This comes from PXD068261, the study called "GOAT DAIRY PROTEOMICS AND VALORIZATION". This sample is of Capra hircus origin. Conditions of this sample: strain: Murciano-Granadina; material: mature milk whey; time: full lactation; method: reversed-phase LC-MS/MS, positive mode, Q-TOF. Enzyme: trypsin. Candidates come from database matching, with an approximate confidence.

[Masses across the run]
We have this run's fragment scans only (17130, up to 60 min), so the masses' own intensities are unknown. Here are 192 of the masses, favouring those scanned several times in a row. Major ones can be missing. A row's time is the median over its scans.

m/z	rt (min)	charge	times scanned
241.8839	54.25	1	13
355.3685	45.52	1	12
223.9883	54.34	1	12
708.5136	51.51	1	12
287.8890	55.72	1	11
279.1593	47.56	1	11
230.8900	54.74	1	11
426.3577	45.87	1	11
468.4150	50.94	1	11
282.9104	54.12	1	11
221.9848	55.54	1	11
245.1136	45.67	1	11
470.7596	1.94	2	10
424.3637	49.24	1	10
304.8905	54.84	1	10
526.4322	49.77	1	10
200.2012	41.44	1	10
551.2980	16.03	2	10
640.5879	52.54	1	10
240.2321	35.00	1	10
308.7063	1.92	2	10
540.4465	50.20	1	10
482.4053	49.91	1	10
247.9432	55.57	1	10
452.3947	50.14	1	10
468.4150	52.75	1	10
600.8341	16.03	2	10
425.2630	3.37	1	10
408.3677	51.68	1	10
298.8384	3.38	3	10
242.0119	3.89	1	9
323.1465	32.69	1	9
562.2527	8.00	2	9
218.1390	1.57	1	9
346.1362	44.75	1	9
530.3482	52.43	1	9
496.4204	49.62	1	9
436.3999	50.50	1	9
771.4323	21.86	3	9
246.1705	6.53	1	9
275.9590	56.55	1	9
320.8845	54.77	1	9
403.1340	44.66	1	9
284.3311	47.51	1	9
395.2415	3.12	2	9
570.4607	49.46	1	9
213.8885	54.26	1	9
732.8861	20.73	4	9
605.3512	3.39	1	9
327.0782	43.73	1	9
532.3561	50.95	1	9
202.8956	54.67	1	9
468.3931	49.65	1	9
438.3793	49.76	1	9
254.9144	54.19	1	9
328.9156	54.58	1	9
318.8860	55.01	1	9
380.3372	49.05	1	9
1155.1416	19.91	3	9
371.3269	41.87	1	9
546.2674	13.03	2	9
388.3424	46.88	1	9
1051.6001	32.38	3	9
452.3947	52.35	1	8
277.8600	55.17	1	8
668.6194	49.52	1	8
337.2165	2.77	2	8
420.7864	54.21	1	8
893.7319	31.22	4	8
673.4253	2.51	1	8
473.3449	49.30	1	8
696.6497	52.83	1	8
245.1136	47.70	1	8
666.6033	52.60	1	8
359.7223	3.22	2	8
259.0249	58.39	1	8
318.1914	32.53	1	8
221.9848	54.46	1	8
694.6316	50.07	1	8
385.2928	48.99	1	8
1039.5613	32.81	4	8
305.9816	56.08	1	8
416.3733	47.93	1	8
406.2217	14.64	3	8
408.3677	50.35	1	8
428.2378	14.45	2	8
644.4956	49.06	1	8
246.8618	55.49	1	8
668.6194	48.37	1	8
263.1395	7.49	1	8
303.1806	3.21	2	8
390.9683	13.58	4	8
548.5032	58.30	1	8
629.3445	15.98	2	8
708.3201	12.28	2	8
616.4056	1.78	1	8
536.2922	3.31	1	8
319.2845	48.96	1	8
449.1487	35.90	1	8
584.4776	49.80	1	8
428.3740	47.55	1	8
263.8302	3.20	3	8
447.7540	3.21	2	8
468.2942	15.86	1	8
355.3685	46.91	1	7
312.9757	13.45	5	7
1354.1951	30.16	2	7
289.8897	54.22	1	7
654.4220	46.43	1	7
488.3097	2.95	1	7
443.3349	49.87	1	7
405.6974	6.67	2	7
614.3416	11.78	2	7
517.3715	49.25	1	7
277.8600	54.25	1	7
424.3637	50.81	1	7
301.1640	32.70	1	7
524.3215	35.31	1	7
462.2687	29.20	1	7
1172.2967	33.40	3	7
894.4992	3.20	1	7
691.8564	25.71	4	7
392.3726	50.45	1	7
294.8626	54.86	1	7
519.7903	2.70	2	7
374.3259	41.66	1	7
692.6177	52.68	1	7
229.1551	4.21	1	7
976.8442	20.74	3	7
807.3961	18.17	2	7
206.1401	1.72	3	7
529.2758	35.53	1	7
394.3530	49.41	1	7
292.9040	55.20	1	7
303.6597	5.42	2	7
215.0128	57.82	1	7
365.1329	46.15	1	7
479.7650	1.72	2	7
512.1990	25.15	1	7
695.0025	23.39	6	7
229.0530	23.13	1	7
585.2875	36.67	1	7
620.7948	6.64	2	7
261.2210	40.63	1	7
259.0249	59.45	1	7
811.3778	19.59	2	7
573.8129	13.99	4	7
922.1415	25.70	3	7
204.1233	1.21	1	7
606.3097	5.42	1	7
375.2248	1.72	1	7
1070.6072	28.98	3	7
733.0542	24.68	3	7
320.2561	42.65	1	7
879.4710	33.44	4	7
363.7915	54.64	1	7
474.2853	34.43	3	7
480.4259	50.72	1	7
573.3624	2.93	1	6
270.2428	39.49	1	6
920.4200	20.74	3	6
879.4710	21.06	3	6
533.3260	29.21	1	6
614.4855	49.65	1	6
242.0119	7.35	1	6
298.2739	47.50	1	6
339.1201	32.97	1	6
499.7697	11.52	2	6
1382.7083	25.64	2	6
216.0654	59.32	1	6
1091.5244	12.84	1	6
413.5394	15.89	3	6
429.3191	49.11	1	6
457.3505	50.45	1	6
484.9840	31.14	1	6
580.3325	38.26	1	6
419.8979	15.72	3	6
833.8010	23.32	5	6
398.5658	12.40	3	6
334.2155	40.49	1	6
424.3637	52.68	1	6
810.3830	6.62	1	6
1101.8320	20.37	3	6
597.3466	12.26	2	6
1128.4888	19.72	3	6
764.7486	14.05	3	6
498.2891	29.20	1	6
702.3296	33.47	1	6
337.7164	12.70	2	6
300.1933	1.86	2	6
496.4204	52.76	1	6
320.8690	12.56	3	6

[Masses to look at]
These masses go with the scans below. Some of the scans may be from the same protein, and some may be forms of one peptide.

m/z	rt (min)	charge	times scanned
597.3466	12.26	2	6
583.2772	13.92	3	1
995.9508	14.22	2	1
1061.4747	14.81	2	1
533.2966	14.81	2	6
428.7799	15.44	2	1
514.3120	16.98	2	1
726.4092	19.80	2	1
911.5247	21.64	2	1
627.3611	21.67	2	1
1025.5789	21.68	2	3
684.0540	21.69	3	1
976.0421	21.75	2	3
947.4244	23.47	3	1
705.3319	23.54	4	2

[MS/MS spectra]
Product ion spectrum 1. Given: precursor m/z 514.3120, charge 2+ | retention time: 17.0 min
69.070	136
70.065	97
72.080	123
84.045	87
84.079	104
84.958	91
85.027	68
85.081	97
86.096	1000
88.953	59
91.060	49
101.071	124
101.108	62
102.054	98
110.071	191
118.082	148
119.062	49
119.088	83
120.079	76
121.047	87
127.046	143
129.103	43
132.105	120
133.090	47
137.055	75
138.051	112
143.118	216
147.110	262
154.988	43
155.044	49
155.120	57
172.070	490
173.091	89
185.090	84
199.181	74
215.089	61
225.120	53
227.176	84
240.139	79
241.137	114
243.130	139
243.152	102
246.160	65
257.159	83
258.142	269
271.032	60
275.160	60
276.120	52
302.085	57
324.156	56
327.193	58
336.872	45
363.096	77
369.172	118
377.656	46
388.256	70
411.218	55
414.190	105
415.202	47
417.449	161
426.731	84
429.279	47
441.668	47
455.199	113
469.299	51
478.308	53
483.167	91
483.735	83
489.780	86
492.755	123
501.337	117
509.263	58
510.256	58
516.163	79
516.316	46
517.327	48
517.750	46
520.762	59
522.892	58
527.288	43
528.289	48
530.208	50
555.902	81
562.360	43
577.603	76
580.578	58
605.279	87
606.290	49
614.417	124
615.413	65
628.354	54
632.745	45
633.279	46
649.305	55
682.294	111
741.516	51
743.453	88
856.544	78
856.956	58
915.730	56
Assignment: GNLEILLQK
Estimated confidence: 99%
Source protein: Beta-lactoglobulin (LGB, P02756)
Fragment matches: 86.096 -> immonium L/I; 172.070 -> b2; 258.142 -> y2-NH3; 147.110 -> y1; 614.417 -> y5; 101.071 -> immonium Q; 501.337 -> y4; 414.190 -> b4; 84.079 -> immonium K-NH3; 102.054 -> immonium E; 743.453 -> y6; 84.045 -> immonium E-H2O; 257.159 -> a3; 856.544 -> y7; 388.256 -> y3; 509.263 -> b5-H2O; 510.256 -> b5-NH3; 469.299 -> int(LEIL); 155.044 -> b2-NH3; 129.103 -> y1-H2O; 527.288 -> b5

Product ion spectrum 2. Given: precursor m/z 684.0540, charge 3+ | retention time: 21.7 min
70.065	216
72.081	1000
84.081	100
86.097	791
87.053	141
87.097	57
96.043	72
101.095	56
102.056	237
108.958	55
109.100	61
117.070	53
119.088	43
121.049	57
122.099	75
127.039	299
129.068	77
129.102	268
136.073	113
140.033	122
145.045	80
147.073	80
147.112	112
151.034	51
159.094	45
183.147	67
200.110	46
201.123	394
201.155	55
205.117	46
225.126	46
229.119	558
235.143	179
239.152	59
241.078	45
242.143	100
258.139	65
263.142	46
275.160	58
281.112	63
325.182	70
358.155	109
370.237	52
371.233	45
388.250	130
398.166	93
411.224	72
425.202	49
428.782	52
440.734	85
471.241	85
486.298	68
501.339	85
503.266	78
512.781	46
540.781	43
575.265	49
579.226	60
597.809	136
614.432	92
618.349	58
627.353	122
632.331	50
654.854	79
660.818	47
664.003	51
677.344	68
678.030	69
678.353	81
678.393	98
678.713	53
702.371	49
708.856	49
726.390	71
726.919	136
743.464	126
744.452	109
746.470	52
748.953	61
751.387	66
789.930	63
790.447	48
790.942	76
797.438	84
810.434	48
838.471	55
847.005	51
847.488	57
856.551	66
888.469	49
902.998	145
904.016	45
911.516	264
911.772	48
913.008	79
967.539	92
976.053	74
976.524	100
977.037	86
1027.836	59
Compared with scan 1, this peptide measures about 1022.53 Da heavier. Recurring here: that scan's y1, y3, y4, y5, y6 and y7.
Assignment: VEELKPTPEGNLEILLQK
Estimated confidence: 99%
Source protein: Beta-lactoglobulin (LGB, P02756)
Fragment matches: 72.081 -> immonium V; 86.097 -> immonium L/I; 229.119 -> b2; 201.123 -> a2; 129.102 -> y1-H2O; 911.516 -> y16^2+; 102.056 -> immonium E; 70.065 -> immonium P; 902.998 -> y16-NH3^2+; 597.809 -> b11^2+; 388.250 -> y3; 743.464 -> y6; 627.353 -> y11^2+; 147.112 -> y1; 358.155 -> b3; 84.081 -> immonium K-NH3; 678.393 -> b6-H2O; 398.166 -> int(PEGN); 967.539 -> y17-NH3^2+; 614.432 -> y5; 501.339 -> y4; 471.241 -> b4; 797.438 -> b7; 503.266 -> b9-H2O^2+; 790.942 -> y14^2+ iso1; 976.053 -> y17^2+; 856.551 -> y7; 618.349 -> y11-H2O^2+; 838.471 -> y15-NH3^2+; 428.782 -> y7^2+; 847.005 -> y15^2+; 425.202 -> int(PTPE); 790.447 -> y14^2+; 371.233 -> y3-NH3; 540.781 -> b10^2+

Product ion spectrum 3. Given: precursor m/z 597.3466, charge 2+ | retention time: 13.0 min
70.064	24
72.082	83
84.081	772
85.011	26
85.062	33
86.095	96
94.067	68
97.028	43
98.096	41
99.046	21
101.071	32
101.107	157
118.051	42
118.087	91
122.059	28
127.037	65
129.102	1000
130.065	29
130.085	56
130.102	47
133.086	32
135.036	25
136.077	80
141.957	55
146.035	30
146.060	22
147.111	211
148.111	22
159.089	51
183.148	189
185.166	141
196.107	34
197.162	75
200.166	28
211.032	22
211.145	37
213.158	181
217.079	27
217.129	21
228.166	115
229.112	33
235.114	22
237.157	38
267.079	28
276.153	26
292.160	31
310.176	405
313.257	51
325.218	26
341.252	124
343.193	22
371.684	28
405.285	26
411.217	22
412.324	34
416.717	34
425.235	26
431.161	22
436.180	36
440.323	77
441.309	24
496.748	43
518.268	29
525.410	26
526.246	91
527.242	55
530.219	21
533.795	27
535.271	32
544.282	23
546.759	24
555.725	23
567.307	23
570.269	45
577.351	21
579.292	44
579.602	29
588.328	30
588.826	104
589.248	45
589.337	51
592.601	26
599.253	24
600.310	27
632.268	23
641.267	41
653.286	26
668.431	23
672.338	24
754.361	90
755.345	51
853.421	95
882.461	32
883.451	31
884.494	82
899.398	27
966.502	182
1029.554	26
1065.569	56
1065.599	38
Assignment: KVLVLDTDYK
Estimated confidence: 99%
Source protein: Beta-lactoglobulin (LGB, P02756)
Fragment matches: 129.102 -> y1-H2O; 84.081 -> immonium K-NH3; 310.176 -> y2; 147.111 -> y1; 966.502 -> y8; 101.107 -> a1; 341.252 -> b3; 228.166 -> b2; 588.826 -> parent-NH3^2+; 86.095 -> immonium L/I; 853.421 -> y7; 526.246 -> y4; 754.361 -> y6; 72.082 -> immonium V; 884.494 -> b8; 136.077 -> immonium Y; 440.323 -> b4; 1065.569 -> y9; 130.085 -> y1-NH3; 313.257 -> a3; 641.267 -> y5; 211.145 -> b2-NH3; 412.324 -> a4; 588.328 -> parent-H2O^2+; 1029.554 -> b9-H2O; 668.431 -> b6

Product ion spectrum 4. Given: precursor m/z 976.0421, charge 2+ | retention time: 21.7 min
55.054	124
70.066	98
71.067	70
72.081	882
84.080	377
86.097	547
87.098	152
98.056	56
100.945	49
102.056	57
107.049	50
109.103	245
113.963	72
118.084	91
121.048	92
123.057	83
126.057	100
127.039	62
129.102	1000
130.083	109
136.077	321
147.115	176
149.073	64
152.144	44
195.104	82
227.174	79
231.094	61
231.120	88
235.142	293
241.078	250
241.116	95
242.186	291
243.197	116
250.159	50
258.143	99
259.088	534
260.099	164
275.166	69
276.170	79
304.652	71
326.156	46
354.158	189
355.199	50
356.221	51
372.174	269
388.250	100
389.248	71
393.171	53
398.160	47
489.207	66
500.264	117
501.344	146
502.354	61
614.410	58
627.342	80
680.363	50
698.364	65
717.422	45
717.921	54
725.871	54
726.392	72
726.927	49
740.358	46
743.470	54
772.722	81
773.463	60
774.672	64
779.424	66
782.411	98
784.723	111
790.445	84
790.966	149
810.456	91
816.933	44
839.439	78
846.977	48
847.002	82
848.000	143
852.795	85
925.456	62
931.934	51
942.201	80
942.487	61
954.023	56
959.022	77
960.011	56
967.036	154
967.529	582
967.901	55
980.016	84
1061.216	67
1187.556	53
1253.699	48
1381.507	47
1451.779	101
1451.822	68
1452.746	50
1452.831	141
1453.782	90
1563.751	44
Against scan 2, this peptide measures about 99.07 Da lighter. The peaks in common include scan 2's y1, y3, y4, y6, y11^2+, y14^2+ and y15^2+. Shifted by that mass: scan 2's b3 to 259.088 (b2 here), b4 to 372.174 (b3 here), b7 to 698.364 (b6 here).
Assignment: EELKPTPEGNLEILLQK
Estimated confidence: 99%
Source protein: Beta-lactoglobulin (LGB, P02756)
Fragment matches: 129.102 -> y1-H2O; 967.529 -> parent-NH3^2+; 86.097 -> immonium L/I; 259.088 -> b2; 84.080 -> immonium K-NH3; 372.174 -> b3; 241.078 -> b2-H2O; 354.158 -> b3-H2O; 147.115 -> y1; 967.036 -> parent-H2O^2+; 501.344 -> y4; 500.264 -> b4; 388.250 -> y3; 258.143 -> y2-NH3; 70.066 -> immonium P; 782.411 -> b14^2+; 790.445 -> y14^2+; 847.002 -> y15^2+; 627.342 -> y11^2+; 726.392 -> y13^2+; 275.166 -> y2; 1451.822 -> y13; 698.364 -> b6; 231.094 -> a2; 614.410 -> y5; 102.056 -> a1; 725.871 -> b13^2+; 743.470 -> y6; 680.363 -> b6-H2O; 1253.699 -> y11

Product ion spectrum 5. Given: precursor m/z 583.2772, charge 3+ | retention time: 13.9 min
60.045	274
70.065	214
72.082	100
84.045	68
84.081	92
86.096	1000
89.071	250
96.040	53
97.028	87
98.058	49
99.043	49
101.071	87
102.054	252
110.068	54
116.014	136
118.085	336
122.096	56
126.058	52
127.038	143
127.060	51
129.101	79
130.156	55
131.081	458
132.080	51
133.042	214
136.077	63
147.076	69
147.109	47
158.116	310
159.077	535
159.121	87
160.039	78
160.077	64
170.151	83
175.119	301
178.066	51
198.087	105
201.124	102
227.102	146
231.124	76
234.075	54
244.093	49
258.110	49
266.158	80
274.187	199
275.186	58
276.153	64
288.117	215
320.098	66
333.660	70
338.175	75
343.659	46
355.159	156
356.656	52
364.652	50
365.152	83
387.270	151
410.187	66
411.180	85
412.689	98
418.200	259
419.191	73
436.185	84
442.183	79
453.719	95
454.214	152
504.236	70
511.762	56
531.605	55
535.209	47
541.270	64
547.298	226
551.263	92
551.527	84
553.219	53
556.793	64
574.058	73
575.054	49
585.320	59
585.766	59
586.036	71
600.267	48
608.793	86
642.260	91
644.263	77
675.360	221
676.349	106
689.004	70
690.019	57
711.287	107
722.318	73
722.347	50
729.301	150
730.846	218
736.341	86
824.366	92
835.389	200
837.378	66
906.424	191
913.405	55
Assignment: SAEPEQSLAC[+57.0215]QC[+57.0215]LVR
Estimated confidence: 99%
Source protein: Beta-lactoglobulin (LGB, P02756)
Fragment matches: 86.096 -> immonium L/I; 159.077 -> b2; 131.081 -> a2; 175.119 -> y1; 60.045 -> a1; 418.200 -> y6^2+; 102.054 -> immonium E; 547.298 -> y4; 675.360 -> y5; 730.846 -> y12^2+; 288.117 -> b3; 70.065 -> immonium P; 133.042 -> immonium C(cam); 835.389 -> y6; 274.187 -> y2; 906.424 -> y7; 355.159 -> int(PEQ); 387.270 -> y3; 729.301 -> b7; 227.102 -> int(EP); 711.287 -> b7-H2O; 201.124 -> int(SL); 72.082 -> immonium V; 453.719 -> y7^2+; 824.366 -> b8-H2O; 101.071 -> immonium Q; 608.793 -> y10-H2O^2+; 84.045 -> immonium E-H2O; 722.347 -> y12-NH3^2+; 258.110 -> int(EQ)

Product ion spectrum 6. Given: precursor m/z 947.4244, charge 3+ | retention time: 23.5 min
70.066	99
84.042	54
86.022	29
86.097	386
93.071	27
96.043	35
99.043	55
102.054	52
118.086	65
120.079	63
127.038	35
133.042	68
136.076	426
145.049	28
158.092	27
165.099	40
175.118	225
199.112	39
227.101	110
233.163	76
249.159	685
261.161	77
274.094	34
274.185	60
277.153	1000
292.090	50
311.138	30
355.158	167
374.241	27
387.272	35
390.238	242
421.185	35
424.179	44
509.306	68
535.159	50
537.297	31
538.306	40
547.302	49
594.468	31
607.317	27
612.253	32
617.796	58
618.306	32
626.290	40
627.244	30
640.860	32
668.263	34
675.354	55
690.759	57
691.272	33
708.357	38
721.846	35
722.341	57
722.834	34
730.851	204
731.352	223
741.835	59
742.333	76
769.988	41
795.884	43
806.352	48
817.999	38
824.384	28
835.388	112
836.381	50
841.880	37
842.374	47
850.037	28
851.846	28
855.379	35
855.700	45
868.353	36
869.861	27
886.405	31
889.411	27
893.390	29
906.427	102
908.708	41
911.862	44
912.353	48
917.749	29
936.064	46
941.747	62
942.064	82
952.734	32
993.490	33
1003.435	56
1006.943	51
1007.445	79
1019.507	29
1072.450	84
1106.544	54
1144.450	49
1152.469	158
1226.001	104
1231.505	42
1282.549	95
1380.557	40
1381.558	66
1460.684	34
Against scan 5, the neutral mass is about 1092.44 Da heavier. The peaks in common include that scan's y1, y2, y3, y4, y5, y6, y7 and y12^2+. Moved by the same mass: that scan's b3 to 1380.557 (b11 here).
Assignment: YLLFC[+57.0215]MENSAEPEQSLAC[+57.0215]QC[+57.0215]LVR with a sodium ion in place of a proton (+21.982 Da); the site is not settled
Estimated confidence: 90%
Source protein: Beta-lactoglobulin (LGB, P02756)
Fragment matches: 277.153 -> b2; 249.159 -> a2; 136.076 -> immonium Y; 86.097 -> immonium L/I; 390.238 -> b3; 175.118 -> y1; 731.352 -> y12^2+ iso1; 730.851 -> y12^2+; 355.158 -> int(PEQ); 1152.469 -> y19^2+; 835.388 -> y6; 227.101 -> int(PE); 1226.001 -> y20^2+; 906.427 -> y7; 70.066 -> immonium P; 1282.549 -> y21^2+; 1072.450 -> y18^2+; 1007.445 -> y17^2+ iso1; 509.306 -> a4; 133.042 -> immonium C(cam); 1381.558 -> b11 iso1; 120.079 -> immonium F; 941.747 -> parent-NH3^3+; 274.185 -> y2; 617.796 -> y10^2+; 722.341 -> y12-NH3^2+; 675.354 -> y5; 1106.544 -> y9; 102.054 -> immonium E; 1006.943 -> y17^2+; 535.159 -> int(C[+57.0215]MEN); 547.302 -> y4; 806.352 -> y13^2+; 842.374 -> y14^2+ iso1; 1380.557 -> b11; 841.880 -> y14^2+; 721.846 -> y12-H2O^2+; 421.185 -> int(LFC[+57.0215]); 387.272 -> y3; 1460.684 -> y12; 537.297 -> b4; 1019.507 -> y8; 889.411 -> y7-NH3; 374.241 -> int(LLF); 158.092 -> y1-NH3

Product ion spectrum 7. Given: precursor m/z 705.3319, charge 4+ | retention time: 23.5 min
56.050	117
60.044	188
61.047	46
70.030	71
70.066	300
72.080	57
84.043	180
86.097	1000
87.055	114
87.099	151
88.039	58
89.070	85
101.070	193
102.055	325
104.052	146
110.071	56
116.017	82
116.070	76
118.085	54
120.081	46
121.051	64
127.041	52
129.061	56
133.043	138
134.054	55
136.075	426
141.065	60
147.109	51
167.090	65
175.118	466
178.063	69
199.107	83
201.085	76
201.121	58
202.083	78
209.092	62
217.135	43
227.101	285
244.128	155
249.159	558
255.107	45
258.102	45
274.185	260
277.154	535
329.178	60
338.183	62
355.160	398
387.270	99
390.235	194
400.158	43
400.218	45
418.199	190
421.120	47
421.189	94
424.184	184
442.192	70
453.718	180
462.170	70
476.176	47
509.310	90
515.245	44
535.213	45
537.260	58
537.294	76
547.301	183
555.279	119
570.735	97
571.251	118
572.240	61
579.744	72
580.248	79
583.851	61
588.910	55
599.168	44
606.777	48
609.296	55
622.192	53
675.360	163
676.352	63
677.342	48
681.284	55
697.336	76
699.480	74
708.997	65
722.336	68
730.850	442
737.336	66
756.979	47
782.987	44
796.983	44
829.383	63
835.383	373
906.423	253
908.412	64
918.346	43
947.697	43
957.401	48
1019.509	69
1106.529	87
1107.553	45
Compared with scan 6, the neutral mass is about 21.95 Da lighter. Shared peaks include that scan's y3, y4, y5, y6, y7, y8, y9 and y12^2+.
Assignment: YLLFC[+57.0215]MENSAEPEQSLAC[+57.0215]QC[+57.0215]LVR
Estimated confidence: 90%
Source protein: Beta-lactoglobulin (LGB, P02756)
Fragment matches: 86.097 -> immonium L/I; 249.159 -> a2; 277.154 -> b2; 175.118 -> y1; 730.850 -> y12^2+; 136.075 -> immonium Y; 355.160 -> int(PEQ); 835.383 -> y6; 102.055 -> immonium E; 70.066 -> immonium P; 227.101 -> int(EP); 274.185 -> y2; 906.423 -> y7; 390.235 -> b3; 101.070 -> immonium Q; 418.199 -> y6^2+; 60.044 -> immonium S; 547.301 -> y4; 84.043 -> immonium E-H2O; 453.718 -> y7^2+; 675.360 -> y5; 87.099 -> immonium L/I iso1; 104.052 -> immonium M; 133.043 -> immonium C(cam); 555.279 -> int(PEQSL); 87.055 -> immonium N; 387.270 -> y3; 421.189 -> int(LFC[+57.0215]); 1106.529 -> y9; 199.107 -> int(EP-CO); 202.083 -> int(NS); 201.085 -> int(AE); 697.336 -> b5; 442.192 -> int(PEQS); 1019.509 -> y8; 722.336 -> y12-NH3^2+; 209.092 -> int(EP-H2O); 338.183 -> y5^2+; 329.178 -> int(QSL); 201.121 -> int(SL); 72.080 -> immonium V; 609.296 -> y10-NH3^2+; 421.120 -> int(C[+57.0215]ME); 120.081 -> immonium F; 400.218 -> int(QSLA)

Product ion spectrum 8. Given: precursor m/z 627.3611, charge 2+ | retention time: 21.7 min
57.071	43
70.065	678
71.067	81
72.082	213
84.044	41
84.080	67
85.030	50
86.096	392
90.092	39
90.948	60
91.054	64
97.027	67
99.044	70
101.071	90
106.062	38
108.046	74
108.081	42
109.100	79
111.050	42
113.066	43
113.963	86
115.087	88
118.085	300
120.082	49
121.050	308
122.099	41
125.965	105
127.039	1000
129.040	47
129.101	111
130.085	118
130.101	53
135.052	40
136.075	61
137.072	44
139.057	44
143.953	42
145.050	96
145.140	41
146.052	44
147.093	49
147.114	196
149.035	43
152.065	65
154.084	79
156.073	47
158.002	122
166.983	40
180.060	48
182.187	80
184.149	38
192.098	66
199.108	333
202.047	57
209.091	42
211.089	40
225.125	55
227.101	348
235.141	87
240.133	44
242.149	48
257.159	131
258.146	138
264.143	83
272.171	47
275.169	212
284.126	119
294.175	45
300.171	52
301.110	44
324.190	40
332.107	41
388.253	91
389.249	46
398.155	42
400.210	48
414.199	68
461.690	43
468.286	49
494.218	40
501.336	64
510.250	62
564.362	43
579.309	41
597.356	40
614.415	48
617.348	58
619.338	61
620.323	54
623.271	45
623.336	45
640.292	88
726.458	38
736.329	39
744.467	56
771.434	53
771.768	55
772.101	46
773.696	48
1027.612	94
Against scan 1, the neutral mass is about 226.10 Da heavier. Recurring here: that scan's y1, y3, y4 and y5. Shifted by that mass: that scan's b4 to 640.292 (b6 here).
Assignment: PEGNLEILLQK
Estimated confidence: 99%
Source protein: Beta-lactoglobulin (LGB, P02756)
Fragment matches: 70.065 -> immonium P; 86.096 -> immonium L/I; 227.101 -> b2; 199.108 -> a2; 275.169 -> y2; 147.114 -> y1; 258.146 -> y2-NH3; 257.159 -> y2-H2O; 284.126 -> b3; 130.085 -> y1-NH3; 129.101 -> y1-H2O; 1027.612 -> y9; 388.253 -> y3; 101.071 -> immonium Q; 640.292 -> b6; 71.067 -> immonium P iso1; 414.199 -> int(EGNL); 84.080 -> immonium K-NH3; 501.336 -> y4; 614.415 -> y5; 623.271 -> b6-NH3; 301.110 -> int(EGN); 209.091 -> b2-H2O; 84.044 -> immonium E-H2O; 494.218 -> b5-NH3

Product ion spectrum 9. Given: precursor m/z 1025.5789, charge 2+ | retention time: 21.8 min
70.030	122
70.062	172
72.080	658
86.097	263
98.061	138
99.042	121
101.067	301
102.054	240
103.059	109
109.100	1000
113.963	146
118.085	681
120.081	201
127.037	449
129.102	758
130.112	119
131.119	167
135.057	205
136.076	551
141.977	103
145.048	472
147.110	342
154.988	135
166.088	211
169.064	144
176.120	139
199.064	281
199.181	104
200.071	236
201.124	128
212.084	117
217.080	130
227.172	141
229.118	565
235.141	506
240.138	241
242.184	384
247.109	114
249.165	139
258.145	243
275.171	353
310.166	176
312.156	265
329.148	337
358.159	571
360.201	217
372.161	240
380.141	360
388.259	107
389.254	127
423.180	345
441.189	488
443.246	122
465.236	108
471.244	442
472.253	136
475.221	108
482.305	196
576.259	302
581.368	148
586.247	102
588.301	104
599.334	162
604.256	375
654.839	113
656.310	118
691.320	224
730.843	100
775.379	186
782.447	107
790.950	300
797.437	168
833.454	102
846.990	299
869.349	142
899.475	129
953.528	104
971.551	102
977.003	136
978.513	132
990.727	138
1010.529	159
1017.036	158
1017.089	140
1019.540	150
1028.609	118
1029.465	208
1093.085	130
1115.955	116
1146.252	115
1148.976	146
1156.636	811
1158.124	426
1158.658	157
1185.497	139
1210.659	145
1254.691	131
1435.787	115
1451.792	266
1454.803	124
The same neutral mass as scan 2, at another charge and at about the same time. Shared peaks include that scan's b2, b3, b4, b7, y1, y3 and y15^2+.
Assignment: VEELKPTPEGNLEILLQK
Estimated confidence: 99%
Source protein: Beta-lactoglobulin (LGB, P02756)
Fragment matches: 1156.636 -> y10; 129.102 -> y1-H2O; 72.080 -> immonium V; 358.159 -> b3; 229.118 -> b2; 471.244 -> b4; 275.171 -> y2; 147.110 -> y1; 846.990 -> y15^2+; 1451.792 -> y13; 86.097 -> immonium L/I; 258.145 -> y2-NH3; 102.054 -> immonium E; 70.062 -> immonium P; 797.437 -> b7; 599.334 -> b5; 1017.036 -> parent-NH3^2+; 201.124 -> a2; 443.246 -> a4; 388.259 -> y3

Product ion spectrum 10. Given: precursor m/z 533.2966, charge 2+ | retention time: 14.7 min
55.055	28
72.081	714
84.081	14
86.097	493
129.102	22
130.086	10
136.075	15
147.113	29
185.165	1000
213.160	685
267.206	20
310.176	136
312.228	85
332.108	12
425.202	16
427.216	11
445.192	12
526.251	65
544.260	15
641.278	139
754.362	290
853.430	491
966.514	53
Compared with scan 3, this peptide measures about 128.10 Da lighter. Shared peaks include scan 3's y1, y2, y4, y5, y6, y7 and y8. Shifted by that mass: scan 3's b4 to 312.228 (b3 here).
Assignment: VLVLDTDYK
Estimated confidence: 99%
Source protein: Beta-lactoglobulin (LGB, P02756)
Fragment matches: 185.165 -> a2; 72.081 -> immonium V; 213.160 -> b2; 86.097 -> immonium L/I; 853.430 -> y7; 754.362 -> y6; 641.278 -> y5; 310.176 -> y2; 312.228 -> b3; 526.251 -> y4; 966.514 -> y8; 147.113 -> y1; 129.102 -> y1-H2O; 425.202 -> y3; 136.075 -> immonium Y; 84.081 -> immonium K-NH3; 332.108 -> int(DTD); 445.192 -> int(LDTD); 427.216 -> y7^2+; 130.086 -> y1-NH3

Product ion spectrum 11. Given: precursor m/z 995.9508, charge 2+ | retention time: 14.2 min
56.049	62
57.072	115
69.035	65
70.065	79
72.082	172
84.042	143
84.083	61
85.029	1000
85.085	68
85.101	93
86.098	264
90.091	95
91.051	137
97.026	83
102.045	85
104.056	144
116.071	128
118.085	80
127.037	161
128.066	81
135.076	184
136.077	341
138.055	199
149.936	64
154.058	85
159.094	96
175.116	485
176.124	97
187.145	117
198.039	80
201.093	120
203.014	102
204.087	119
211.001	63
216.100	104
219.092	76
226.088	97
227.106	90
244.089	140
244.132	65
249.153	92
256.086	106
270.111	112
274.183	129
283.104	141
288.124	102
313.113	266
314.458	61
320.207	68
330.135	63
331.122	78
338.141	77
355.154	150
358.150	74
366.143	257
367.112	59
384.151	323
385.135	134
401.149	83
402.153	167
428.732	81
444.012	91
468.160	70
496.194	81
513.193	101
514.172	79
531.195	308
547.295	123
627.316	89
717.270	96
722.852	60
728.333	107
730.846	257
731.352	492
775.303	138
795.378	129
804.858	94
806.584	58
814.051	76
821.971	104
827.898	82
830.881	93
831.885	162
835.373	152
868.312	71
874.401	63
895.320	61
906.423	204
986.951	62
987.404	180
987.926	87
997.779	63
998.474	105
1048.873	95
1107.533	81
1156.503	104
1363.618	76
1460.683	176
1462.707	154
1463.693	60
Compared with scan 5, the neutral mass is about 243.08 Da heavier. Recurring here: that scan's y1, y2, y4, y6, y7 and y12^2+. Moved by the same mass: scan 5's b2 to 402.153 (b4 here), b3 to 531.195 (b5 here).
Assignment: ENSAEPEQSLAC[+57.0215]QC[+57.0215]LVR
Estimated confidence: 99%
Source protein: Beta-lactoglobulin (LGB, P02756)
Fragment matches: 175.116 -> y1; 384.151 -> b4-H2O; 531.195 -> b5; 313.113 -> b3-H2O; 86.098 -> immonium L/I; 730.846 -> y12^2+; 906.423 -> y7; 1460.683 -> y12; 72.082 -> immonium V; 402.153 -> b4; 835.373 -> y6; 244.089 -> b2; 385.135 -> b4-NH3; 795.378 -> y13^2+; 274.183 -> y2; 547.295 -> y4; 216.100 -> a2; 1156.503 -> b11; 513.193 -> b5-H2O; 830.881 -> y14^2+; 70.065 -> immonium P; 514.172 -> b5-NH3; 331.122 -> b3; 1363.618 -> y11; 868.312 -> b8-NH3; 874.401 -> y15^2+; 986.951 -> parent-H2O^2+

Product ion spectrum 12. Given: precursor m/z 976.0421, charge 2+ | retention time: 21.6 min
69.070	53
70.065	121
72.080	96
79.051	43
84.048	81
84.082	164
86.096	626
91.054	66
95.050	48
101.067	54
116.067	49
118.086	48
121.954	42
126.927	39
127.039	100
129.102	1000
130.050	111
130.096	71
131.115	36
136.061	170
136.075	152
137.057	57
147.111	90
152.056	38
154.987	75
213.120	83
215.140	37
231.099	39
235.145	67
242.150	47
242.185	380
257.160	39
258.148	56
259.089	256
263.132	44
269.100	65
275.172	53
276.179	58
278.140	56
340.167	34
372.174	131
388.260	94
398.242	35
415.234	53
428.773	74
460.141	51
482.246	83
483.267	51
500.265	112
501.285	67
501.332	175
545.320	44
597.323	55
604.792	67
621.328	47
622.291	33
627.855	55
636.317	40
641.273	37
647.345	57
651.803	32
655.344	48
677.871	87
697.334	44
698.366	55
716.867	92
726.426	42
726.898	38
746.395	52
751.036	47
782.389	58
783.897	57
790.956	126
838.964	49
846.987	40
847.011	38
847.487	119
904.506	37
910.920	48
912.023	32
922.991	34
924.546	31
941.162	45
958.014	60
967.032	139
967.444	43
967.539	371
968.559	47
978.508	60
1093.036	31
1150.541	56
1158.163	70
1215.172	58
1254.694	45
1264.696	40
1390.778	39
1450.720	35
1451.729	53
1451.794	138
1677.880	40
Same precursor as scan 4 and at about the same time. The peaks in common include scan 4's b4, b6, y1, y2, y3, y4, y13 and y15^2+.
Assignment: EELKPTPEGNLEILLQK
Estimated confidence: 99%
Source protein: Beta-lactoglobulin (LGB, P02756)
Fragment matches: 129.102 -> y1-H2O; 86.096 -> immonium L/I; 967.539 -> parent-NH3^2+; 259.089 -> b2; 501.332 -> y4; 967.032 -> parent-H2O^2+; 1451.794 -> y13; 372.174 -> b3; 70.065 -> immonium P; 500.265 -> b4; 388.260 -> y3; 716.867 -> b13-H2O^2+; 147.111 -> y1; 677.871 -> y12^2+; 482.246 -> b9-H2O^2+; 604.792 -> b11^2+; 258.148 -> y2-NH3; 698.366 -> b6; 597.323 -> b5; 1451.729 -> b13 iso1; 275.172 -> y2; 838.964 -> b15^2+; 726.426 -> y6-NH3; 846.987 -> y15^2+; 257.160 -> y2-H2O; 231.099 -> a2; 1450.720 -> b13

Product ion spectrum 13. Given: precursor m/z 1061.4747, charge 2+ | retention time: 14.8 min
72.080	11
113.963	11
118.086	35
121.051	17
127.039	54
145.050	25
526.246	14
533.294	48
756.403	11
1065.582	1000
Assignment: not identified

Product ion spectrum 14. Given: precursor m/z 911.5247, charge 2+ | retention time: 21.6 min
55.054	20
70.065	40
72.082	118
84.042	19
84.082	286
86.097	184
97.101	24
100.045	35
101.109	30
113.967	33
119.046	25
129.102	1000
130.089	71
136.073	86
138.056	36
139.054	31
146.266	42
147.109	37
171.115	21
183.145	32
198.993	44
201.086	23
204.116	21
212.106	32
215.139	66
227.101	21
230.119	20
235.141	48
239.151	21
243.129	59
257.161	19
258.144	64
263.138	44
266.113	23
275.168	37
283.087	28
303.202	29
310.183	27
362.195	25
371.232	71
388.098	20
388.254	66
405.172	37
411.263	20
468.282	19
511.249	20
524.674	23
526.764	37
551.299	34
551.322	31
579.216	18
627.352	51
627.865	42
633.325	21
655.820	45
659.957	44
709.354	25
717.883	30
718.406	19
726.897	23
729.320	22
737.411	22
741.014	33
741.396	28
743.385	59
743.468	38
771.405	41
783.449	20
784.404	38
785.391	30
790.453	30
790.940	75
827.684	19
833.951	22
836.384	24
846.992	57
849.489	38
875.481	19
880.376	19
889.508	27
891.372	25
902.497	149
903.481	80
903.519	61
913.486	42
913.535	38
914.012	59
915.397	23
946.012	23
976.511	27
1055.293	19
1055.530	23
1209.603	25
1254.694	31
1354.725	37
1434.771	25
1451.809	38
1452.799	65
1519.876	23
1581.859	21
Against scan 4, the neutral mass is about 129.03 Da lighter. The peaks in common include that scan's y2, y3, y6, y11^2+, y13, y14^2+ and y15^2+. Shifted by that mass, divided by the ion's charge: scan 4's b4 to 371.232 (b3 here), b14^2+ to 717.883 (b13^2+ here).
Assignment: ELKPTPEGNLEILLQK
Estimated confidence: 99%
Source protein: Beta-lactoglobulin (LGB, P02756)
Fragment matches: 129.102 -> y1-H2O; 86.097 -> immonium L/I; 902.497 -> parent-H2O^2+; 130.089 -> y1-NH3; 371.232 -> b3; 388.254 -> y3; 215.139 -> a2; 258.144 -> y2-NH3; 846.992 -> y15^2+; 627.352 -> y11^2+; 70.065 -> immonium P; 743.468 -> y6; 1451.809 -> y13; 275.168 -> y2; 551.322 -> b5-H2O; 717.883 -> b13^2+; 790.453 -> y14^2+; 1434.771 -> b13; 511.249 -> int(PEGNL); 257.161 -> y2-H2O; 468.282 -> b4

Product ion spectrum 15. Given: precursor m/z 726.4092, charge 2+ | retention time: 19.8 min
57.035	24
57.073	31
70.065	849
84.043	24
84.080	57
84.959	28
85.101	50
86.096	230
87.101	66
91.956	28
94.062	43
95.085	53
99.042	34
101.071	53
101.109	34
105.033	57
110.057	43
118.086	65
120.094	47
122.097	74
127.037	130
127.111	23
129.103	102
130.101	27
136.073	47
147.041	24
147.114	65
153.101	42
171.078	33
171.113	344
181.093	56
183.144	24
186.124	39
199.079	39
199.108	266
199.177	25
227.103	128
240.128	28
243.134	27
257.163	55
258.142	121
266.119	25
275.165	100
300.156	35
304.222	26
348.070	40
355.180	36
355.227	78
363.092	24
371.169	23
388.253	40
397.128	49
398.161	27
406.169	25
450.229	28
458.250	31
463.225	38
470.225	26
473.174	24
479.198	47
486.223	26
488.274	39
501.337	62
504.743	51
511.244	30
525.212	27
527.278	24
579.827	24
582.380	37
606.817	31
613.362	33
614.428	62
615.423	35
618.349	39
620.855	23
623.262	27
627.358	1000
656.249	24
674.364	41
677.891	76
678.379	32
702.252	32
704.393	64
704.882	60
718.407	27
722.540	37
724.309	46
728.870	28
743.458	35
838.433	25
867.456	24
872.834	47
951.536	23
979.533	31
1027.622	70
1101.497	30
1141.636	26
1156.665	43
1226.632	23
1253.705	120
Compared with scan 8, this peptide measures about 198.10 Da heavier. Shared peaks include that scan's y1, y3, y4, y5 and y9.
Assignment: PTPEGNLEILLQK
Estimated confidence: 99%
Source protein: Beta-lactoglobulin (LGB, P02756)
Fragment matches: 627.358 -> y11^2+; 70.065 -> immonium P; 171.113 -> a2; 199.108 -> b2; 86.096 -> immonium L/I; 227.103 -> int(PE); 258.142 -> y2-NH3; 1253.705 -> y11; 129.103 -> y1-H2O; 677.891 -> y12^2+; 1027.622 -> y9; 147.114 -> y1; 501.337 -> y4; 614.428 -> y5; 84.080 -> immonium K-NH3; 257.163 -> y2-H2O; 101.071 -> immonium Q; 1156.665 -> y10; 388.253 -> y3; 618.349 -> y11-H2O^2+; 743.458 -> y6; 101.109 -> immonium K; 243.134 -> int(LE)

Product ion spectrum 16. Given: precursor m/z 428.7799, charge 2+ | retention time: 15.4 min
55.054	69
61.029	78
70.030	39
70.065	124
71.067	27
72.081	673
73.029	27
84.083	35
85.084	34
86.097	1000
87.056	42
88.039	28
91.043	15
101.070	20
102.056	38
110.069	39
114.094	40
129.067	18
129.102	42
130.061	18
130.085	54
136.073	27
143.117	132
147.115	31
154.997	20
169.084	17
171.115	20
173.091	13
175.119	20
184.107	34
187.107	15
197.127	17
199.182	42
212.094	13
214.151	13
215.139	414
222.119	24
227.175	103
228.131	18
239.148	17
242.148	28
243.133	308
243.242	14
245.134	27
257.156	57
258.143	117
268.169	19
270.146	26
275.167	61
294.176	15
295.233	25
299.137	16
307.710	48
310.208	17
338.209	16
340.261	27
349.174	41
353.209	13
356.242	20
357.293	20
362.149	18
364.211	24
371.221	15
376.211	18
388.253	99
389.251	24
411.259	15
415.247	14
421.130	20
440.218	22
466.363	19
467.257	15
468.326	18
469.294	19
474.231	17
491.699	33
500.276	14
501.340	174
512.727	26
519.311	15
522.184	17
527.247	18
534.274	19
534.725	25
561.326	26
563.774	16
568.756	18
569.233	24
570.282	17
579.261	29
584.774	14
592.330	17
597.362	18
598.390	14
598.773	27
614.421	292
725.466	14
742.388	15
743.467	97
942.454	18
Against scan 1, this peptide measures about 171.06 Da lighter. Recurring here: that scan's y1, y3, y4, y5 and y6. Shifted by that mass: scan 1's b4 to 243.133 (b2 here).
Assignment: LEILLQK
Estimated confidence: 99%
Source protein: Beta-lactoglobulin (LGB, P02756)
Fragment matches: 86.097 -> immonium L/I; 215.139 -> a2; 243.133 -> b2; 614.421 -> y5; 501.340 -> y4; 258.143 -> y2-NH3; 227.175 -> int(IL); 388.253 -> y3; 743.467 -> y6; 275.167 -> y2; 130.085 -> y1-NH3; 307.710 -> y5^2+; 129.102 -> y1-H2O; 147.115 -> y1; 242.148 -> int(LQ); 101.070 -> immonium Q; 469.294 -> b4; 338.209 -> b3-H2O; 371.221 -> y3-NH3; 725.466 -> y6-H2O

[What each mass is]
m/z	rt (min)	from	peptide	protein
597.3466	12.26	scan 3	KVLVLDTDYK	LGB
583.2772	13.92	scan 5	SAEPEQSLAC[+57.0215]QC[+57.0215]LVR	LGB
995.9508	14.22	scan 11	ENSAEPEQSLAC[+57.0215]QC[+57.0215]LVR	LGB
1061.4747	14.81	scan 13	no label	-
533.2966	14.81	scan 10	VLVLDTDYK	LGB
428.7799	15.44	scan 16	LEILLQK	LGB
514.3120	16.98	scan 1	GNLEILLQK	LGB
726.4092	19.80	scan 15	PTPEGNLEILLQK	LGB
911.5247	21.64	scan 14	ELKPTPEGNLEILLQK	LGB
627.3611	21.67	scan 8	PEGNLEILLQK	LGB
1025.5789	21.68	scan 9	VEELKPTPEGNLEILLQK	LGB
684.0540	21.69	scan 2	VEELKPTPEGNLEILLQK	LGB
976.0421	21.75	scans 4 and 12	EELKPTPEGNLEILLQK	LGB
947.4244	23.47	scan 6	YLLFC[+57.0215]MENSAEPEQSLAC[+57.0215]QC[+57.0215]LVR and a sodium ion in place of a proton (+21.982 Da), position not fixed by the fragments	LGB
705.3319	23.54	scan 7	YLLFC[+57.0215]MENSAEPEQSLAC[+57.0215]QC[+57.0215]LVR	LGB

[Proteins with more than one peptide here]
- Scans 1, 2, 3, 4, 5, 6, 7, 8, 9, 10, 11, 12, 14, 15 and 16: 12 peptides of Beta-lactoglobulin (LGB, P02756). These scans cover residues 61-78, 109-118 and 120-142 of its 180 residues.